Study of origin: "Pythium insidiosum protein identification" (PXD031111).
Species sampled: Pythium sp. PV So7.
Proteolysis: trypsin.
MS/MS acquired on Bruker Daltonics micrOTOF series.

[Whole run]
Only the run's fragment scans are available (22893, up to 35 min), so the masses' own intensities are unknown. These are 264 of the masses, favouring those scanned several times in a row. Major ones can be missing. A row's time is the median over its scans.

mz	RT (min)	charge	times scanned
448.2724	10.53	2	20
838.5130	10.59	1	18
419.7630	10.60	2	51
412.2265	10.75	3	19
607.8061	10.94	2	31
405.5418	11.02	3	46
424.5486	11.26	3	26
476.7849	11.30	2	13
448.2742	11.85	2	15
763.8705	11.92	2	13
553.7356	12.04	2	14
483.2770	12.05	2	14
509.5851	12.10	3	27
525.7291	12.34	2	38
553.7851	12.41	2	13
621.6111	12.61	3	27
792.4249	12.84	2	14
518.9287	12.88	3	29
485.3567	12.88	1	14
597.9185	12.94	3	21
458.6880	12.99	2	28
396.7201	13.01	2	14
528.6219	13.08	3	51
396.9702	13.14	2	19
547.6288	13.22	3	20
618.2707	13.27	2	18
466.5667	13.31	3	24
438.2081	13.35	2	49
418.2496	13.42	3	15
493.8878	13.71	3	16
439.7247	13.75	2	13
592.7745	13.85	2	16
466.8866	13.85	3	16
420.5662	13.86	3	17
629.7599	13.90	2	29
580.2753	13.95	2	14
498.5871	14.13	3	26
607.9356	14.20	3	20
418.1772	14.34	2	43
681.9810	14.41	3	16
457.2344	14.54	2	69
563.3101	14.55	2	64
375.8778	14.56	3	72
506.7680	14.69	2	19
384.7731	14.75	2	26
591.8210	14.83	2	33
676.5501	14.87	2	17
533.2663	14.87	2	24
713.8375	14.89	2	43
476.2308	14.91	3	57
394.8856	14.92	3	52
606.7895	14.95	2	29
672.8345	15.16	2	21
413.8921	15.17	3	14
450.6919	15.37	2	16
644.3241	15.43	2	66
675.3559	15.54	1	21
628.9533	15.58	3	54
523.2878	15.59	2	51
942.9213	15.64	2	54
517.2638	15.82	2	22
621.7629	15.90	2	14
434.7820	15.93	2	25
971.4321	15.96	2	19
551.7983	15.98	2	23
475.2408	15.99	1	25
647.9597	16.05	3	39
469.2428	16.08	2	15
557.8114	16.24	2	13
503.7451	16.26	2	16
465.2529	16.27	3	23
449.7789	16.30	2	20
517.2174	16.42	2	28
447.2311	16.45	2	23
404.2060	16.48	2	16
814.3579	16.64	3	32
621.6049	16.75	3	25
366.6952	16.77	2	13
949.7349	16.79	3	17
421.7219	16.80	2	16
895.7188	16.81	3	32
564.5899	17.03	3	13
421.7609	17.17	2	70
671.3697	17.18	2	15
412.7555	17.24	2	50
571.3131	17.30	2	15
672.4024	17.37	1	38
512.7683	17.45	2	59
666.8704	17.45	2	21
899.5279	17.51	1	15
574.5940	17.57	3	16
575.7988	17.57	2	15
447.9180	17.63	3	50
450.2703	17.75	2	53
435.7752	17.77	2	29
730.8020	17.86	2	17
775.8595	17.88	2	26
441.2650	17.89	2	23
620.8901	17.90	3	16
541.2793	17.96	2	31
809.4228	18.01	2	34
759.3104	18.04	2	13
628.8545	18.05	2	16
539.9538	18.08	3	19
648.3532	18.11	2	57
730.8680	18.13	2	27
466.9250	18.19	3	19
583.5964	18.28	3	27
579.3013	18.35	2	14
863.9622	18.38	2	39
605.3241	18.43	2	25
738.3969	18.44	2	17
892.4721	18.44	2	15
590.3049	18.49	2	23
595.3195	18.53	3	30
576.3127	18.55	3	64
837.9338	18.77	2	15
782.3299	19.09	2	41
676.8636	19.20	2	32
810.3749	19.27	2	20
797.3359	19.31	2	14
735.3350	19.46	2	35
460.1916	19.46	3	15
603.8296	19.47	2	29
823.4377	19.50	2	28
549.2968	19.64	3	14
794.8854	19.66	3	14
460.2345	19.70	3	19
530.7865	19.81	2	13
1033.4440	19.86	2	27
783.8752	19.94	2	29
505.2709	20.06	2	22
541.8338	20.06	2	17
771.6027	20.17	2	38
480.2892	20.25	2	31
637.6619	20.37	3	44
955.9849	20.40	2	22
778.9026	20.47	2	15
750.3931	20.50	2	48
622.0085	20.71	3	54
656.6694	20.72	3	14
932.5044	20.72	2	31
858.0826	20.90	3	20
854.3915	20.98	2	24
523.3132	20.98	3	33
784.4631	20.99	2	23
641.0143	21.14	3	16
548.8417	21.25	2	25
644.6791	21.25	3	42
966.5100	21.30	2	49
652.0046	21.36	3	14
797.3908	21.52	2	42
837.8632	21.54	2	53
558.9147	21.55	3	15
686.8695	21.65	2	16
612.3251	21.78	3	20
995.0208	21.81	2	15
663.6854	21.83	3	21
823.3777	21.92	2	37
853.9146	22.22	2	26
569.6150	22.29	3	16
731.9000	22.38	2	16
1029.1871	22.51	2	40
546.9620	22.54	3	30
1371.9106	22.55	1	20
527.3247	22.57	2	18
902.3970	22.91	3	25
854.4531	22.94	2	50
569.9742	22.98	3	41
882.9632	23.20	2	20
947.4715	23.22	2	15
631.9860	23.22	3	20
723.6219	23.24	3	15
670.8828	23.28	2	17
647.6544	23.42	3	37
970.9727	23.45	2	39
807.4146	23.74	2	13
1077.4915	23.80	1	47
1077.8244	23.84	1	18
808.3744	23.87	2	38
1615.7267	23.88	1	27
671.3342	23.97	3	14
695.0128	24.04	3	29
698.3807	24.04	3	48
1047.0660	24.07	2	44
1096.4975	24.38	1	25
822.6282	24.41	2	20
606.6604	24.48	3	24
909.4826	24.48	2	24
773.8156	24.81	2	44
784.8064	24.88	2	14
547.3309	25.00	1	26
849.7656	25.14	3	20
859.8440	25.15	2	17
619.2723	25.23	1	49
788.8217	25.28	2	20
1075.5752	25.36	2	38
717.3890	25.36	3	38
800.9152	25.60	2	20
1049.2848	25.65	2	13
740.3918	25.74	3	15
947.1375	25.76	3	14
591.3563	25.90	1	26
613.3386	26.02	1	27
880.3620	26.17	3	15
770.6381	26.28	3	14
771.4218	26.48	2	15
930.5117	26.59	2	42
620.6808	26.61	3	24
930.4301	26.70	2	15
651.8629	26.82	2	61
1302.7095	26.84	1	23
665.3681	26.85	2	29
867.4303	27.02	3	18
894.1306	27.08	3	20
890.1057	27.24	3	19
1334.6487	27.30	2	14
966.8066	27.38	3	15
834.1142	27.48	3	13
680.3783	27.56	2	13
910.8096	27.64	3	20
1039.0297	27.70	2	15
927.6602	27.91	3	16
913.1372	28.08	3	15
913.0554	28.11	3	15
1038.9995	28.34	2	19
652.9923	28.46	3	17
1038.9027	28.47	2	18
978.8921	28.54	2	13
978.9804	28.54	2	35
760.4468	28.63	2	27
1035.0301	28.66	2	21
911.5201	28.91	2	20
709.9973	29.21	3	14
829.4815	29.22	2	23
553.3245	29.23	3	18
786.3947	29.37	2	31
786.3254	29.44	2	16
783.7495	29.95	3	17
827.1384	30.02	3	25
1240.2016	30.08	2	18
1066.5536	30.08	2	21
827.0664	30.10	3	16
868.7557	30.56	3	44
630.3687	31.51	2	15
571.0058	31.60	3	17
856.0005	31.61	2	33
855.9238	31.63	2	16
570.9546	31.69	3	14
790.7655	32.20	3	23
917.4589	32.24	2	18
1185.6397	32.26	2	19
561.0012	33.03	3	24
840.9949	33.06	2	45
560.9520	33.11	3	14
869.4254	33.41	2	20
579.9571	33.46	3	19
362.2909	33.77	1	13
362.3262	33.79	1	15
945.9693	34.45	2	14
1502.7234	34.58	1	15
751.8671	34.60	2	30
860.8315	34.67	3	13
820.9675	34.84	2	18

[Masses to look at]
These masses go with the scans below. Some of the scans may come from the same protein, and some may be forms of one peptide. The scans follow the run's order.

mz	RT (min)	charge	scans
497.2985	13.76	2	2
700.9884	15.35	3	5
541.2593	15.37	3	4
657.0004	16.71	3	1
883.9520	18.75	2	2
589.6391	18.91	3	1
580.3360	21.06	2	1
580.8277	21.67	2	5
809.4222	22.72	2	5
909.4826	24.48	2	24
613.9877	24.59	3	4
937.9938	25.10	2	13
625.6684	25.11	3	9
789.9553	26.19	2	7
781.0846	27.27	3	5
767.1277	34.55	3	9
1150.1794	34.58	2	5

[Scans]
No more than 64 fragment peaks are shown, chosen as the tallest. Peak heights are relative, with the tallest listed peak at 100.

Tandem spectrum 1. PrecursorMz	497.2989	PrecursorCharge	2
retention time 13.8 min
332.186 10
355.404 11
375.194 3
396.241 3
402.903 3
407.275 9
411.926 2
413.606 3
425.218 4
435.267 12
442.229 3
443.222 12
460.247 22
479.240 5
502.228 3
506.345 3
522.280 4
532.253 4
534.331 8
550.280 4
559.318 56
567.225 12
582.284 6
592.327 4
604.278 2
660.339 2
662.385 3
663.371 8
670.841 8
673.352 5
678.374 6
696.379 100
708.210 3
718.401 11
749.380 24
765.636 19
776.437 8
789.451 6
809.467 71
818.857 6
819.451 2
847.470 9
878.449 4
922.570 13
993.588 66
Ion assignments: 332.186 y4, 460.247 y5, 559.318 y6, 696.379 y7, 809.467 y8, 435.267 b4, 534.331 b5, 662.385 b6, 776.437 b8, 847.470 b9, 443.222 y5-NH3, 407.275 a4
Peptide call: ALLHVQGGAK 0.98
Protein: Glyceraldehyde 3-phosphate dehydrogenase NAD(P) binding domain-containing protein (P43SY_010431, A0AAD5Q4T3, Pythium insidiosum)

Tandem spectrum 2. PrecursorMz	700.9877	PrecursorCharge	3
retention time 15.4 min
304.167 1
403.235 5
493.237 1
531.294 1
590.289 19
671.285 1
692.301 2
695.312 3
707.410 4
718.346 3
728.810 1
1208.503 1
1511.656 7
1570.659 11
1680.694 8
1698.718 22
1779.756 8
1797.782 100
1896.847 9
Ion assignments: 728.810 y12 2+, 1698.718 y14, 304.167 b3, 403.235 b4, 1797.782 b16, 1680.694 y14-H2O, 695.312 precursor-NH3 3+
Peptide call: FVGVNQHLQPTEDGDC(cam)ER 0.60
Protein: Bromodomain and WD repeat-containing protein 1 (P43SY_000283, A0AAD5LAI8, Pythium insidiosum), if the peptide is right

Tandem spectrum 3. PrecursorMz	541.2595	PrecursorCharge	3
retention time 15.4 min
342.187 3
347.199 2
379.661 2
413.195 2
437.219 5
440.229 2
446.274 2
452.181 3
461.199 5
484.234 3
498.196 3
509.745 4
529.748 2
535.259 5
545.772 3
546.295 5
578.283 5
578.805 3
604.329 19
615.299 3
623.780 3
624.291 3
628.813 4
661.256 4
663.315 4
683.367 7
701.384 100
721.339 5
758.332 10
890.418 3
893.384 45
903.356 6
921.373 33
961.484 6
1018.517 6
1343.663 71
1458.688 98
Ion assignments: 347.199 y3, 604.329 y6, 701.384 y7, 961.484 y9, 1018.517 y10, 578.283 y11 2+, 628.813 y12 2+, 1343.663 y13, 1458.688 y14, 661.256 b6, 379.661 b7 2+, 921.373 b8, 461.199 b8 2+, 683.367 y7-H2O, 342.187 y7-H2O 2+, 663.315 y13-H2O 2+, 721.339 y14-NH3 2+, 903.356 b8-H2O, 452.181 b8-H2O 2+, 893.384 a8, 535.259 precursor-H2O 3+
Peptide call: YDSTHGPYPGTVEAK 0.99
Protein: Glyceraldehyde 3-phosphate dehydrogenase NAD(P) binding domain-containing protein (P43SY_010431, A0AAD5Q4T3, Pythium insidiosum)

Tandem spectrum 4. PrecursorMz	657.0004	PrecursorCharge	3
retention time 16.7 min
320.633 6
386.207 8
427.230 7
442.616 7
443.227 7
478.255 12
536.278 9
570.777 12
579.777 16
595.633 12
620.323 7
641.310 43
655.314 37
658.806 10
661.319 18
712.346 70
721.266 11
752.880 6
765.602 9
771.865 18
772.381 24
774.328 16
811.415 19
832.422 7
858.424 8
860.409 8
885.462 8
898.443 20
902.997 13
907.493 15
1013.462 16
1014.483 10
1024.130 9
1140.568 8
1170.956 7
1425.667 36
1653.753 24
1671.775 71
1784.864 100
Ion assignments: 478.255 y4, 641.310 y5, 712.346 y6, 811.415 y7, 898.443 y8, 1013.462 y9, 771.865 y14 2+, 1671.775 y15, 1784.864 y16, 885.462 b8, 443.227 b8 2+, 536.278 b10 2+, 579.777 b11 2+, 1653.753 y15-H2O, 1140.568 b11-H2O, 570.777 b11-H2O 2+, 620.323 b12-H2O 2+
Peptide call: ALIESKNEADSVAYTTEK 0.99
Protein: Chaperone dnaK (P43SY_001684, A0AAD5LJM4, Pythium insidiosum)

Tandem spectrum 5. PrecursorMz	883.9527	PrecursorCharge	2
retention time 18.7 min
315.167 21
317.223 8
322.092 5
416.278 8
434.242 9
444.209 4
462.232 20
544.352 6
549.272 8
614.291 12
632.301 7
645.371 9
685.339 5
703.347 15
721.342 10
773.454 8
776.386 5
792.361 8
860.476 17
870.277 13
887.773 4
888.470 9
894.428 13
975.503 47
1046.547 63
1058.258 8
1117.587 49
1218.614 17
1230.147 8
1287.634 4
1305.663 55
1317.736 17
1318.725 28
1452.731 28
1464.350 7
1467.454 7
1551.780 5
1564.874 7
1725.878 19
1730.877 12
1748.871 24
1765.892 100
Ion assignments: 317.223 y3, 544.352 y5, 773.454 y7, 860.476 y8, 975.503 y9, 1046.547 y10, 1117.587 y11, 1218.614 y12, 1305.663 y13, 1452.731 y14, 1551.780 y15, 315.167 b3, 462.232 b4, 549.272 b5, 721.342 b7, 1287.634 y13-H2O, 632.301 b6-H2O, 703.347 b7-H2O, 434.242 a4
Peptide call: SQVFSTAADSQTQVGIK 0.99
Protein: Chaperone dnaK (P43SY_001684, A0AAD5LJM4, Pythium insidiosum)

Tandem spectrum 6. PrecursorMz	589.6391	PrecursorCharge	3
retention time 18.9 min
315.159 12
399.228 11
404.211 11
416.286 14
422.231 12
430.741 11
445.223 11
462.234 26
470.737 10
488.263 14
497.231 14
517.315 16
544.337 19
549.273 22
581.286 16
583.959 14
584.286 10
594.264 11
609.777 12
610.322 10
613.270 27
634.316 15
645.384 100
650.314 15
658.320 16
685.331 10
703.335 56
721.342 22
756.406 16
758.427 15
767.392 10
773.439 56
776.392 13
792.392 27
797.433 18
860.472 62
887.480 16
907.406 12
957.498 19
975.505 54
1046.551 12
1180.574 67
The same neutral mass as scan 5, in a different charge state and at about the same time. The peaks in common include that scan's b3, b4, b5, b7, y7, y8, y9 and y10.
Ion assignments: 416.286 y4, 544.337 y5, 645.384 y6, 773.439 y7, 860.472 y8, 430.741 y8 2+, 975.505 y9, 488.263 y9 2+, 1046.551 y10, 776.392 y15 2+, 315.159 b3, 462.234 b4, 549.273 b5, 650.314 b6, 721.342 b7, 792.392 b8, 907.406 b9, 756.406 y7-NH3, 422.231 y8-NH3 2+, 957.498 y9-H2O, 767.392 y15-H2O 2+, 703.335 b7-H2O, 583.959 precursor-NH3 3+
Peptide call: SQVFSTAADSQTQVGIK 0.99
Protein: Chaperone dnaK (P43SY_001684, A0AAD5LJM4, Pythium insidiosum)

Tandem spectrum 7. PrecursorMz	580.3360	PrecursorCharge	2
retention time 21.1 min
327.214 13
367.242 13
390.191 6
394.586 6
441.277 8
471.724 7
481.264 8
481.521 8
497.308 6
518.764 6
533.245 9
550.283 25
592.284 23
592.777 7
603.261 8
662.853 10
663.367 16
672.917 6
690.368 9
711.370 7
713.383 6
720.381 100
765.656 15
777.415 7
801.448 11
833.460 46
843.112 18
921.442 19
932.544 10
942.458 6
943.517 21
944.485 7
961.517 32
Ion assignments: 550.283 y5, 663.367 y6, 720.381 y7, 833.460 y8, 961.517 y9, 481.264 y9 2+, 497.308 b5, 533.245 y5-NH3, 944.485 y9-NH3
Peptide call: VVQIGINGFGR 0.99
Protein: Glyceraldehyde 3-phosphate dehydrogenase NAD(P) binding domain-containing protein (P43SY_010431, A0AAD5Q4T3, Pythium insidiosum)

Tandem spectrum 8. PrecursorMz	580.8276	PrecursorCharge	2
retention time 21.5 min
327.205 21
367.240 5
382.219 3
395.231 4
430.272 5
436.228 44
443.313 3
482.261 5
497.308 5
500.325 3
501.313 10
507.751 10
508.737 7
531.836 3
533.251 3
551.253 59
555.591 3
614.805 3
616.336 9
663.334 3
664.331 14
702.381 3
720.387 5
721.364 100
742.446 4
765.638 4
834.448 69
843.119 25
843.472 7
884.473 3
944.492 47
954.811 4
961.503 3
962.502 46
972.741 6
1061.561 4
Relative to scan 7, the neutral mass is about 0.98 Da heavier. Shared peaks include that scan's b5. Moved by the same mass: that scan's y5 to 551.253, y7 to 721.364, y8 to 834.448, y9 to 962.502.
Ion assignments: 436.228 y4, 551.253 y5, 664.331 y6, 721.364 y7, 834.448 y8, 962.502 y9, 1061.561 y10, 327.205 b3, 497.308 b5
Peptide call: VVQIGIN(deam)GFGR 0.99
Protein: Glyceraldehyde 3-phosphate dehydrogenase NAD(P) binding domain-containing protein (P43SY_010431, A0AAD5Q4T3, Pythium insidiosum)

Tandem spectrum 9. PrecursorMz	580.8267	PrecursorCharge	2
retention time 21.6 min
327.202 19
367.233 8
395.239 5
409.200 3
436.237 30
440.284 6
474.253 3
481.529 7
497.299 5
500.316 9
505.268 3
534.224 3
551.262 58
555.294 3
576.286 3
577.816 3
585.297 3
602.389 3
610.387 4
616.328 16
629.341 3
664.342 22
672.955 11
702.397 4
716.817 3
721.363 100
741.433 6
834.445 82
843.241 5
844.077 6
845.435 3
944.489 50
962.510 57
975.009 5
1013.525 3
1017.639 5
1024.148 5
The same precursor as scan 8 and at about the same time. Shared peaks include scan 8's b3, b5, y4, y5, y6, y7, y8 and y9.
Ion assignments: 436.237 y4, 551.262 y5, 664.342 y6, 721.363 y7, 834.445 y8, 962.510 y9, 327.202 b3, 440.284 b4, 497.299 b5, 610.387 b6, 534.224 y5-NH3
Peptide call: VVQIGIN(deam)GFGR 0.98
Protein: Glyceraldehyde 3-phosphate dehydrogenase NAD(P) binding domain-containing protein (P43SY_010431, A0AAD5Q4T3, Pythium insidiosum)

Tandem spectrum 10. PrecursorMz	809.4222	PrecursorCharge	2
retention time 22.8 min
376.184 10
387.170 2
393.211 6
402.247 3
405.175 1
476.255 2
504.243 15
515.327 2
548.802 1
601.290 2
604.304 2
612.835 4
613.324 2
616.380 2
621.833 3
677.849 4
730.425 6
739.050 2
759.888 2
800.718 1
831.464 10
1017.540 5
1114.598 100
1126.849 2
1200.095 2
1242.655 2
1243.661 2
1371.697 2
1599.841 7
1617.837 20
Ion assignments: 402.247 y3, 515.327 y4, 616.380 y5, 730.425 y6, 831.464 y7, 1017.540 y8, 1114.598 y9, 1242.655 y10, 621.833 y10 2+, 1371.697 y11, 759.888 y12 2+, 376.184 b3, 504.243 b4, 601.290 b5, 548.802 y9-H2O 2+, 612.835 y10-H2O 2+, 613.324 y10-NH3 2+, 677.849 y11-NH3 2+, 1617.837 precursor, 405.175 FEQ internal, 1243.661 y10 isotope
Peptide call: VFEQPWTNTLQVR 0.99
Protein: AB hydrolase-1 domain-containing protein (P43SY_003478, A0AAD5LNI1, Pythium insidiosum)

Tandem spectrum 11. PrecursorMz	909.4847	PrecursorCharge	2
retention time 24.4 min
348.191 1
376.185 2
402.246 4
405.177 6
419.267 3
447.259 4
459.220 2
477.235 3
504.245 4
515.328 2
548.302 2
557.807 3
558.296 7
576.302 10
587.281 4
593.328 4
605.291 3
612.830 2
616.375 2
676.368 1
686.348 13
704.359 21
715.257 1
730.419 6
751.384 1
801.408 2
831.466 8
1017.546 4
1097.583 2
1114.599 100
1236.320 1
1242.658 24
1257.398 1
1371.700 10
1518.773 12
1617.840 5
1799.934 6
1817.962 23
Relative to scan 10, this peptide measures about 200.12 Da heavier. The peaks in common include that scan's y4, y5, y6, y7, y8, y9, y10 and y11. Moved by the same mass: scan 10's b3 to 576.302 (b5 here), b4 to 704.359 (b6 here), b5 to 801.408 (b7 here).
Ion assignments: 402.246 y3, 515.328 y4, 616.375 y5, 730.419 y6, 831.466 y7, 1017.546 y8, 1114.599 y9, 557.807 y9 2+, 1242.658 y10, 1371.700 y11, 686.348 y11 2+, 1518.773 y12, 1617.840 y13, 447.259 b4, 576.302 b5, 704.359 b6, 801.408 b7, 1097.583 y9-NH3, 612.830 y10-H2O 2+, 558.296 b5-H2O, 419.267 a4, 676.368 a6, 1817.962 precursor, 348.191 TVF internal, 376.185 VFE internal, 405.177 FEQ internal, 477.235 TVFE internal, 504.245 VFEQ internal
Peptide call: VTVFEQPWTNTLQVR 0.99
Protein: AB hydrolase-1 domain-containing protein (P43SY_003478, A0AAD5LNI1, Pythium insidiosum)

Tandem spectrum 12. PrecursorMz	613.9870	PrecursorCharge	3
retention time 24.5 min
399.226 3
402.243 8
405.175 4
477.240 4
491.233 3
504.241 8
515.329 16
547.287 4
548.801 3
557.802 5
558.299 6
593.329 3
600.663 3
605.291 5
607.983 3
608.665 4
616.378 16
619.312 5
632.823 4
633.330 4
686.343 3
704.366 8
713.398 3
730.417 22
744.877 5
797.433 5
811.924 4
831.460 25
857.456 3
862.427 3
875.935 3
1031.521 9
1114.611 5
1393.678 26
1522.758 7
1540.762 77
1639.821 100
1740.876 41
Relative to scan 11, the neutral mass is about 21.98 Da heavier. The peaks in common include scan 11's y3, y4, y5, y6, y7, y9 and y9 2+. Moved by the same mass: scan 11's y11 to 1393.678, y12 to 1540.762, y13 to 1639.821.
Ion assignments: 402.243 y3, 515.329 y4, 616.378 y5, 730.417 y6, 831.460 y7, 1114.611 y9, 557.802 y9 2+, 1393.678 y11, 1540.762 y12, 1639.821 y13, 1740.876 y14, 713.398 y6-NH3, 548.801 y9-H2O 2+, 1522.758 y12-H2O, 862.427 y14-NH3 2+, 607.983 precursor-H2O 3+, 558.299 y9 2+ isotope
Peptide call: VTVFEQPWTNTLQVR + a sodium ion in place of a proton (+21.982 Da) (site open) 0.90
Protein: AB hydrolase-1 domain-containing protein (P43SY_003478, A0AAD5LNI1, Pythium insidiosum)

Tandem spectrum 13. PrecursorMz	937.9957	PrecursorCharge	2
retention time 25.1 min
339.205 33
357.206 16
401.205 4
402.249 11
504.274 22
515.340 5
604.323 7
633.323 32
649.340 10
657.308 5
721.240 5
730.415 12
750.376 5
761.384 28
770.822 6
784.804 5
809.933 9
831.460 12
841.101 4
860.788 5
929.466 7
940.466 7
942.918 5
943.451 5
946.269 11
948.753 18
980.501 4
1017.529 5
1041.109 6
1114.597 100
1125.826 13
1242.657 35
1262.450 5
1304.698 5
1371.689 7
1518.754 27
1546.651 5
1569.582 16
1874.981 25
Against scan 11, this peptide measures about 57.02 Da heavier. The peaks in common include that scan's y4, y6, y7, y8, y9, y10, y11 and y12. Shifted by that mass: that scan's b4 to 504.274, b5 to 633.323, b6 to 761.384.
Ion assignments: 402.249 y3, 515.340 y4, 730.415 y6, 831.460 y7, 1017.529 y8, 1114.597 y9, 1242.657 y10, 1371.689 y11, 1518.754 y12, 357.206 b3, 504.274 b4, 633.323 b5, 761.384 b6, 339.205 b3-H2O, 929.466 precursor-NH3 2+
Peptide call: (cam)-VTVFEQPWTNTLQVR 0.75
Protein: AB hydrolase-1 domain-containing protein (P43SY_003478, A0AAD5LNI1, Pythium insidiosum), if the peptide is right

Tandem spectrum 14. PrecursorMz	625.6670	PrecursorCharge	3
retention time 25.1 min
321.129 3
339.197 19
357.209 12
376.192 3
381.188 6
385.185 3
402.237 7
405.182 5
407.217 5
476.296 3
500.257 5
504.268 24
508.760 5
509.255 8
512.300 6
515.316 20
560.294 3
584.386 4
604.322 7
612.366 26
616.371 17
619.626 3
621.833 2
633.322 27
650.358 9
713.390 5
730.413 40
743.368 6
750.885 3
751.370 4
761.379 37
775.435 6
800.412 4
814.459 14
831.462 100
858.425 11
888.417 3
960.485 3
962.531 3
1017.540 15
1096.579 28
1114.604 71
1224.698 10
Compared with scan 11, the neutral mass is about 57.02 Da heavier. Shared peaks include that scan's y3, y5, y6, y7, y8 and y9. Shifted by that mass: scan 11's b5 to 633.322, b6 to 761.379, b7 to 858.425.
Ion assignments: 402.237 y3, 616.371 y5, 730.413 y6, 831.462 y7, 1017.540 y8, 1114.604 y9, 621.833 y10 2+, 357.209 b3, 504.268 b4, 633.322 b5, 761.379 b6, 858.425 b7, 713.390 y6-NH3, 1096.579 y9-H2O, 750.885 y12-H2O 2+, 751.370 y12-NH3 2+, 800.412 y13-H2O 2+, 339.197 b3-H2O, 743.368 b6-H2O, 385.185 PWT internal
Peptide call: (cam)-VTVFEQPWTNTLQVR 0.70
Protein: AB hydrolase-1 domain-containing protein (P43SY_003478, A0AAD5LNI1, Pythium insidiosum), if the peptide is right

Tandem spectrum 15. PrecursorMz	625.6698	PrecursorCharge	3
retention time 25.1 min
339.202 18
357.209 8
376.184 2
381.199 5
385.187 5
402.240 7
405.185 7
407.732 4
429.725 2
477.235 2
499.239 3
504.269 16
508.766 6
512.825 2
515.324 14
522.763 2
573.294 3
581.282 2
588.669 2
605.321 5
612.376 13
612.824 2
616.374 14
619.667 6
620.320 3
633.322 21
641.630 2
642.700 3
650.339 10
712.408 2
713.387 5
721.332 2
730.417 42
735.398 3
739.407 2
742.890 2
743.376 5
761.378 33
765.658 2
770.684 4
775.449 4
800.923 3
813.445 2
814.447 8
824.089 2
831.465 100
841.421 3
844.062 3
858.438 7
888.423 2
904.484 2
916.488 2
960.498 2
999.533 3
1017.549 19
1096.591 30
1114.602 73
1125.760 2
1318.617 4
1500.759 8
Against scan 11, this peptide measures about 57.03 Da heavier. The peaks in common include that scan's y3, y4, y5, y6, y7, y8 and y9. Shifted by that mass: that scan's b5 to 633.322, b6 to 761.378, b7 to 858.438.
Ion assignments: 402.240 y3, 515.324 y4, 616.374 y5, 730.417 y6, 831.465 y7, 1017.549 y8, 1114.602 y9, 357.209 b3, 633.322 b5, 761.378 b6, 858.438 b7, 712.408 y6-H2O, 713.387 y6-NH3, 813.445 y7-H2O, 814.447 y7-NH3, 407.732 y7-NH3 2+, 999.533 y8-H2O, 1096.591 y9-H2O, 612.824 y10-H2O 2+, 1500.759 y12-H2O, 800.923 y13-NH3 2+, 339.202 b3-H2O, 743.376 b6-H2O, 841.421 b7-NH3, 619.667 precursor-H2O 3+, 376.184 VFE internal, 385.187 PWT internal, 477.235 TVFE internal
Peptide call: (cam)-VTVFEQPWTNTLQVR 0.70
Protein: AB hydrolase-1 domain-containing protein (P43SY_003478, A0AAD5LNI1, Pythium insidiosum), if the peptide is right

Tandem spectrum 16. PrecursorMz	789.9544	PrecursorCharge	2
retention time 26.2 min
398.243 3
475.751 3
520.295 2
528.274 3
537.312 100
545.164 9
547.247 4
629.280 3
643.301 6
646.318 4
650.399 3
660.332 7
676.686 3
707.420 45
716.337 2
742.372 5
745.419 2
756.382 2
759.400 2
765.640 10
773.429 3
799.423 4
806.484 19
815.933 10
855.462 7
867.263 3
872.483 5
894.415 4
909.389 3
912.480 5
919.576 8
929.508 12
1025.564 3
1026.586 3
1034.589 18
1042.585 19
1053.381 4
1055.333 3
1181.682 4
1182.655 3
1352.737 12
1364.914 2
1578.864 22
Ion assignments: 537.312 y5, 650.399 y6, 707.420 y7, 806.484 y8, 919.576 y9, 1034.589 y10, 1181.682 y11, 1352.737 y13, 398.243 b4, 660.332 b6, 773.429 b7, 872.483 b8, 929.508 b9, 1042.585 b10, 520.295 y5-NH3, 528.274 b5-NH3, 643.301 b6-NH3, 756.382 b7-NH3, 855.462 b8-NH3, 912.480 b9-NH3, 1025.564 b10-NH3, 745.419 a7
Peptide call: LLGNFDLVGIPPAPR 0.99
Protein: Chaperone dnaK (P43SY_001684, A0AAD5LJM4, Pythium insidiosum)

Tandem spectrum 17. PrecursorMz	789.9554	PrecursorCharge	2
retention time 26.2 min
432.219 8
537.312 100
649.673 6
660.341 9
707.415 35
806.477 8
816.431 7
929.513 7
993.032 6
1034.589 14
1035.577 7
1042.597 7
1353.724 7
The same precursor as scan 16 and at about the same time. Shared peaks include scan 16's b6, b9, b10, y5, y7, y8 and y10.
Ion assignments: 537.312 y5, 707.415 y7, 806.477 y8, 1034.589 y10, 660.341 b6, 929.513 b9, 1042.597 b10, 432.219 LGNF internal
Peptide call: LLGNFDLVGIPPAPR 0.90
Protein: Chaperone dnaK (P43SY_001684, A0AAD5LJM4, Pythium insidiosum)

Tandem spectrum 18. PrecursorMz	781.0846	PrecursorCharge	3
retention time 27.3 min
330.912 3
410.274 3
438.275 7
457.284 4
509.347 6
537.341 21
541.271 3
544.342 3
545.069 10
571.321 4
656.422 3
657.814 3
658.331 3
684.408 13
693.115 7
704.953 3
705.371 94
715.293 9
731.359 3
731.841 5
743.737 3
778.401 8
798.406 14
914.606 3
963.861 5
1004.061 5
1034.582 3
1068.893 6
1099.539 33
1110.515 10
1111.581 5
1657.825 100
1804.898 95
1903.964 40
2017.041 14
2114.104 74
Ion assignments: 798.406 y7, 1099.539 y10, 657.814 y13 2+, 731.359 y14 2+, 1657.825 y16, 1804.898 y17, 1903.964 y18, 2017.041 y19, 2114.104 y20, 705.371 y20 3+, 438.275 b5, 537.341 b6, 684.408 b7, 410.274 a5, 509.347 a6, 457.284 PLVF internal
Peptide call: GGIPLVFPVFGSAPGFPNHGFAR 0.90
Protein: glucose-6-phosphate 1-epimerase (P43SY_000492, A0AAD5LM83, Pythium insidiosum)

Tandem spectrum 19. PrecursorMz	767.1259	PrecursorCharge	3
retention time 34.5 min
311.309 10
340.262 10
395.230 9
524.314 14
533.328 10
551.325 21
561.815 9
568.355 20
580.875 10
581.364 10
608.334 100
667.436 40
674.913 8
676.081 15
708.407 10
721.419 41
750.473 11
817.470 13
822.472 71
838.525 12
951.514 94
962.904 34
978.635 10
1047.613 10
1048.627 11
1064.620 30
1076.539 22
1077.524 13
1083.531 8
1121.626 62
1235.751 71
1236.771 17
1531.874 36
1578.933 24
Ion assignments: 395.230 y3, 551.325 y5, 608.334 y6, 721.419 y7, 822.472 y8, 951.514 y9, 1064.620 y10, 1121.626 y11, 1531.874 y15, 340.262 b3, 667.436 b6, 978.635 b9, 1235.751 b12, 1578.933 b15, 750.473 b7-H2O, 581.364 PLSLGI internal
Peptide call: ILLLDVTPLSLGIETLGGVFTK 0.99
Protein: Chaperone dnaK (P43SY_001684, A0AAD5LJM4, Pythium insidiosum)

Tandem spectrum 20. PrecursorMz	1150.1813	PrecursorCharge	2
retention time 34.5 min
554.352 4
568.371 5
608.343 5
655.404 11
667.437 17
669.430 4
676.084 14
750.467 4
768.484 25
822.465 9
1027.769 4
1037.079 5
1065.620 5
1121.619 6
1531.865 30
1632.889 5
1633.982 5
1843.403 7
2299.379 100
The same neutral mass as scan 19, in a different charge state and at about the same time. Recurring here: that scan's b6, y6, y8, y11 and y15.
Ion assignments: 608.343 y6, 822.465 y8, 1121.619 y11, 1531.865 y15, 1632.889 y16, 1037.079 y20 2+, 568.371 b5, 667.437 b6, 768.484 b7, 750.467 b7-H2O
Peptide call: ILLLDVTPLSLGIETLGGVFTK 0.90
Protein: Chaperone dnaK (P43SY_001684, A0AAD5LJM4, Pythium insidiosum)

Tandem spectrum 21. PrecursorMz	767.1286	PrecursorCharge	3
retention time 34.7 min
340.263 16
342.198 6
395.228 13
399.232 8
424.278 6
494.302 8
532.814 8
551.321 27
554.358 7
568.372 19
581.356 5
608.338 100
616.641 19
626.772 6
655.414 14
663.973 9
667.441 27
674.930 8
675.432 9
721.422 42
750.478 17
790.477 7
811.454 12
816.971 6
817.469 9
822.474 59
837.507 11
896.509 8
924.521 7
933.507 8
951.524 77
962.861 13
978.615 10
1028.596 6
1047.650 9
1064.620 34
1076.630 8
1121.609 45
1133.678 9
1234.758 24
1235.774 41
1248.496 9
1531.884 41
The same precursor as scan 19 and at about the same time. Recurring here: that scan's y3, y5, y6, y7, y8, y9, y11 and y15.
Ion assignments: 395.228 y3, 494.302 y4, 551.321 y5, 608.338 y6, 721.422 y7, 822.474 y8, 951.524 y9, 1121.609 y11, 1531.884 y15, 816.971 y16 2+, 340.263 b3, 568.372 b5, 667.441 b6, 978.615 b9, 1235.774 b12, 933.507 y9-H2O, 1028.596 y20-NH3 2+, 750.478 b7-H2O, 1047.650 b10-H2O, 817.469 y16 2+ isotope
Peptide call: ILLLDVTPLSLGIETLGGVFTK 0.99
Protein: Chaperone dnaK (P43SY_001684, A0AAD5LJM4, Pythium insidiosum)

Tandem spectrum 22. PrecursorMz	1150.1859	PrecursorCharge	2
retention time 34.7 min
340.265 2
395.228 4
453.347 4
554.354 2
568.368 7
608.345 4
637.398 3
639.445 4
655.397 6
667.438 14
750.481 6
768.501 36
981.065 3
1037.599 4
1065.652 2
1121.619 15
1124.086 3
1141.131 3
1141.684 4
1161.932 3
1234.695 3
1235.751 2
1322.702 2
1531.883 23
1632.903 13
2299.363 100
Same neutral mass as scan 19, at another charge and at about the same time. The peaks in common include that scan's b3, b6, b12, y3, y6, y11 and y15.
Ion assignments: 395.228 y3, 608.345 y6, 1121.619 y11, 1234.695 y12, 1531.883 y15, 1632.903 y16, 340.265 b3, 453.347 b4, 568.368 b5, 667.438 b6, 768.501 b7, 1065.652 b10, 1235.751 b12, 750.481 b7-H2O, 639.445 a6, 1141.684 precursor-NH3 2+
Peptide call: ILLLDVTPLSLGIETLGGVFTK 0.90
Protein: Chaperone dnaK (P43SY_001684, A0AAD5LJM4, Pythium insidiosum)

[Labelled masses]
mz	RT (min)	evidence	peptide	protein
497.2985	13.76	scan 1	ALLHVQGGAK	Glyceraldehyde 3-phosphate dehydrogenase NAD(P) binding domain-containing protein (A0AAD5Q4T3)
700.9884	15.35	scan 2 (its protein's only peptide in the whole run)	FVGVNQHLQPTEDGDC(cam)ER (uncertain)	Bromodomain and WD repeat-containing protein 1 (A0AAD5LAI8), if the peptide is right (rests on one peptide)
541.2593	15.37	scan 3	YDSTHGPYPGTVEAK	Glyceraldehyde 3-phosphate dehydrogenase NAD(P) binding domain-containing protein (A0AAD5Q4T3)
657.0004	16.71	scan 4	ALIESKNEADSVAYTTEK	Chaperone dnaK (A0AAD5LJM4)
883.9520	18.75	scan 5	SQVFSTAADSQTQVGIK	Chaperone dnaK (A0AAD5LJM4)
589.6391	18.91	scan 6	SQVFSTAADSQTQVGIK	Chaperone dnaK (A0AAD5LJM4)
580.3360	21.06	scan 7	VVQIGINGFGR	Glyceraldehyde 3-phosphate dehydrogenase NAD(P) binding domain-containing protein (A0AAD5Q4T3)
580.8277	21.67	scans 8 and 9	VVQIGIN(deam)GFGR	Glyceraldehyde 3-phosphate dehydrogenase NAD(P) binding domain-containing protein (A0AAD5Q4T3)
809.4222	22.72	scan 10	VFEQPWTNTLQVR	AB hydrolase-1 domain-containing protein (A0AAD5LNI1)
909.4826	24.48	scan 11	VTVFEQPWTNTLQVR	AB hydrolase-1 domain-containing protein (A0AAD5LNI1)
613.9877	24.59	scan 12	VTVFEQPWTNTLQVR with a sodium ion in place of a proton (+21.982 Da) (unlocalised)	AB hydrolase-1 domain-containing protein (A0AAD5LNI1)
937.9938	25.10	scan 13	(cam)-VTVFEQPWTNTLQVR (uncertain)	AB hydrolase-1 domain-containing protein (A0AAD5LNI1), if the peptide is right
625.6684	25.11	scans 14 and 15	(cam)-VTVFEQPWTNTLQVR (uncertain)	AB hydrolase-1 domain-containing protein (A0AAD5LNI1), if the peptide is right
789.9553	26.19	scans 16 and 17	LLGNFDLVGIPPAPR	Chaperone dnaK (A0AAD5LJM4)
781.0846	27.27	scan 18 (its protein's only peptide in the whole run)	GGIPLVFPVFGSAPGFPNHGFAR	glucose-6-phosphate 1-epimerase (A0AAD5LM83) (rests on one peptide)
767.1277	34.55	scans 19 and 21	ILLLDVTPLSLGIETLGGVFTK	Chaperone dnaK (A0AAD5LJM4)
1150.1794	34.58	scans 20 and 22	ILLLDVTPLSLGIETLGGVFTK	Chaperone dnaK (A0AAD5LJM4)

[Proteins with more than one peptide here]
- Scans 1, 3, 7, 8 and 9: 3 peptides of Glyceraldehyde 3-phosphate dehydrogenase NAD(P) binding domain-containing protein (P43SY_010431, A0AAD5Q4T3, Pythium insidiosum). These scans cover residues 2-12, 48-62 and 107-116 of its 211 residues.
- Scans 4, 5, 6, 16, 17, 19, 20, 21 and 22: 4 peptides of Chaperone dnaK (P43SY_001684, A0AAD5LJM4, Pythium insidiosum). These scans cover residues 411-432, 445-461, 475-489 and 553-570 of its 651 residues.
- Scans 10, 11 and 12: 2 peptides of AB hydrolase-1 domain-containing protein (P43SY_003478, A0AAD5LNI1, Pythium insidiosum). These scans cover residues 417-431 of its 437 residues. Scans 13, 14 and 15 may belong here too.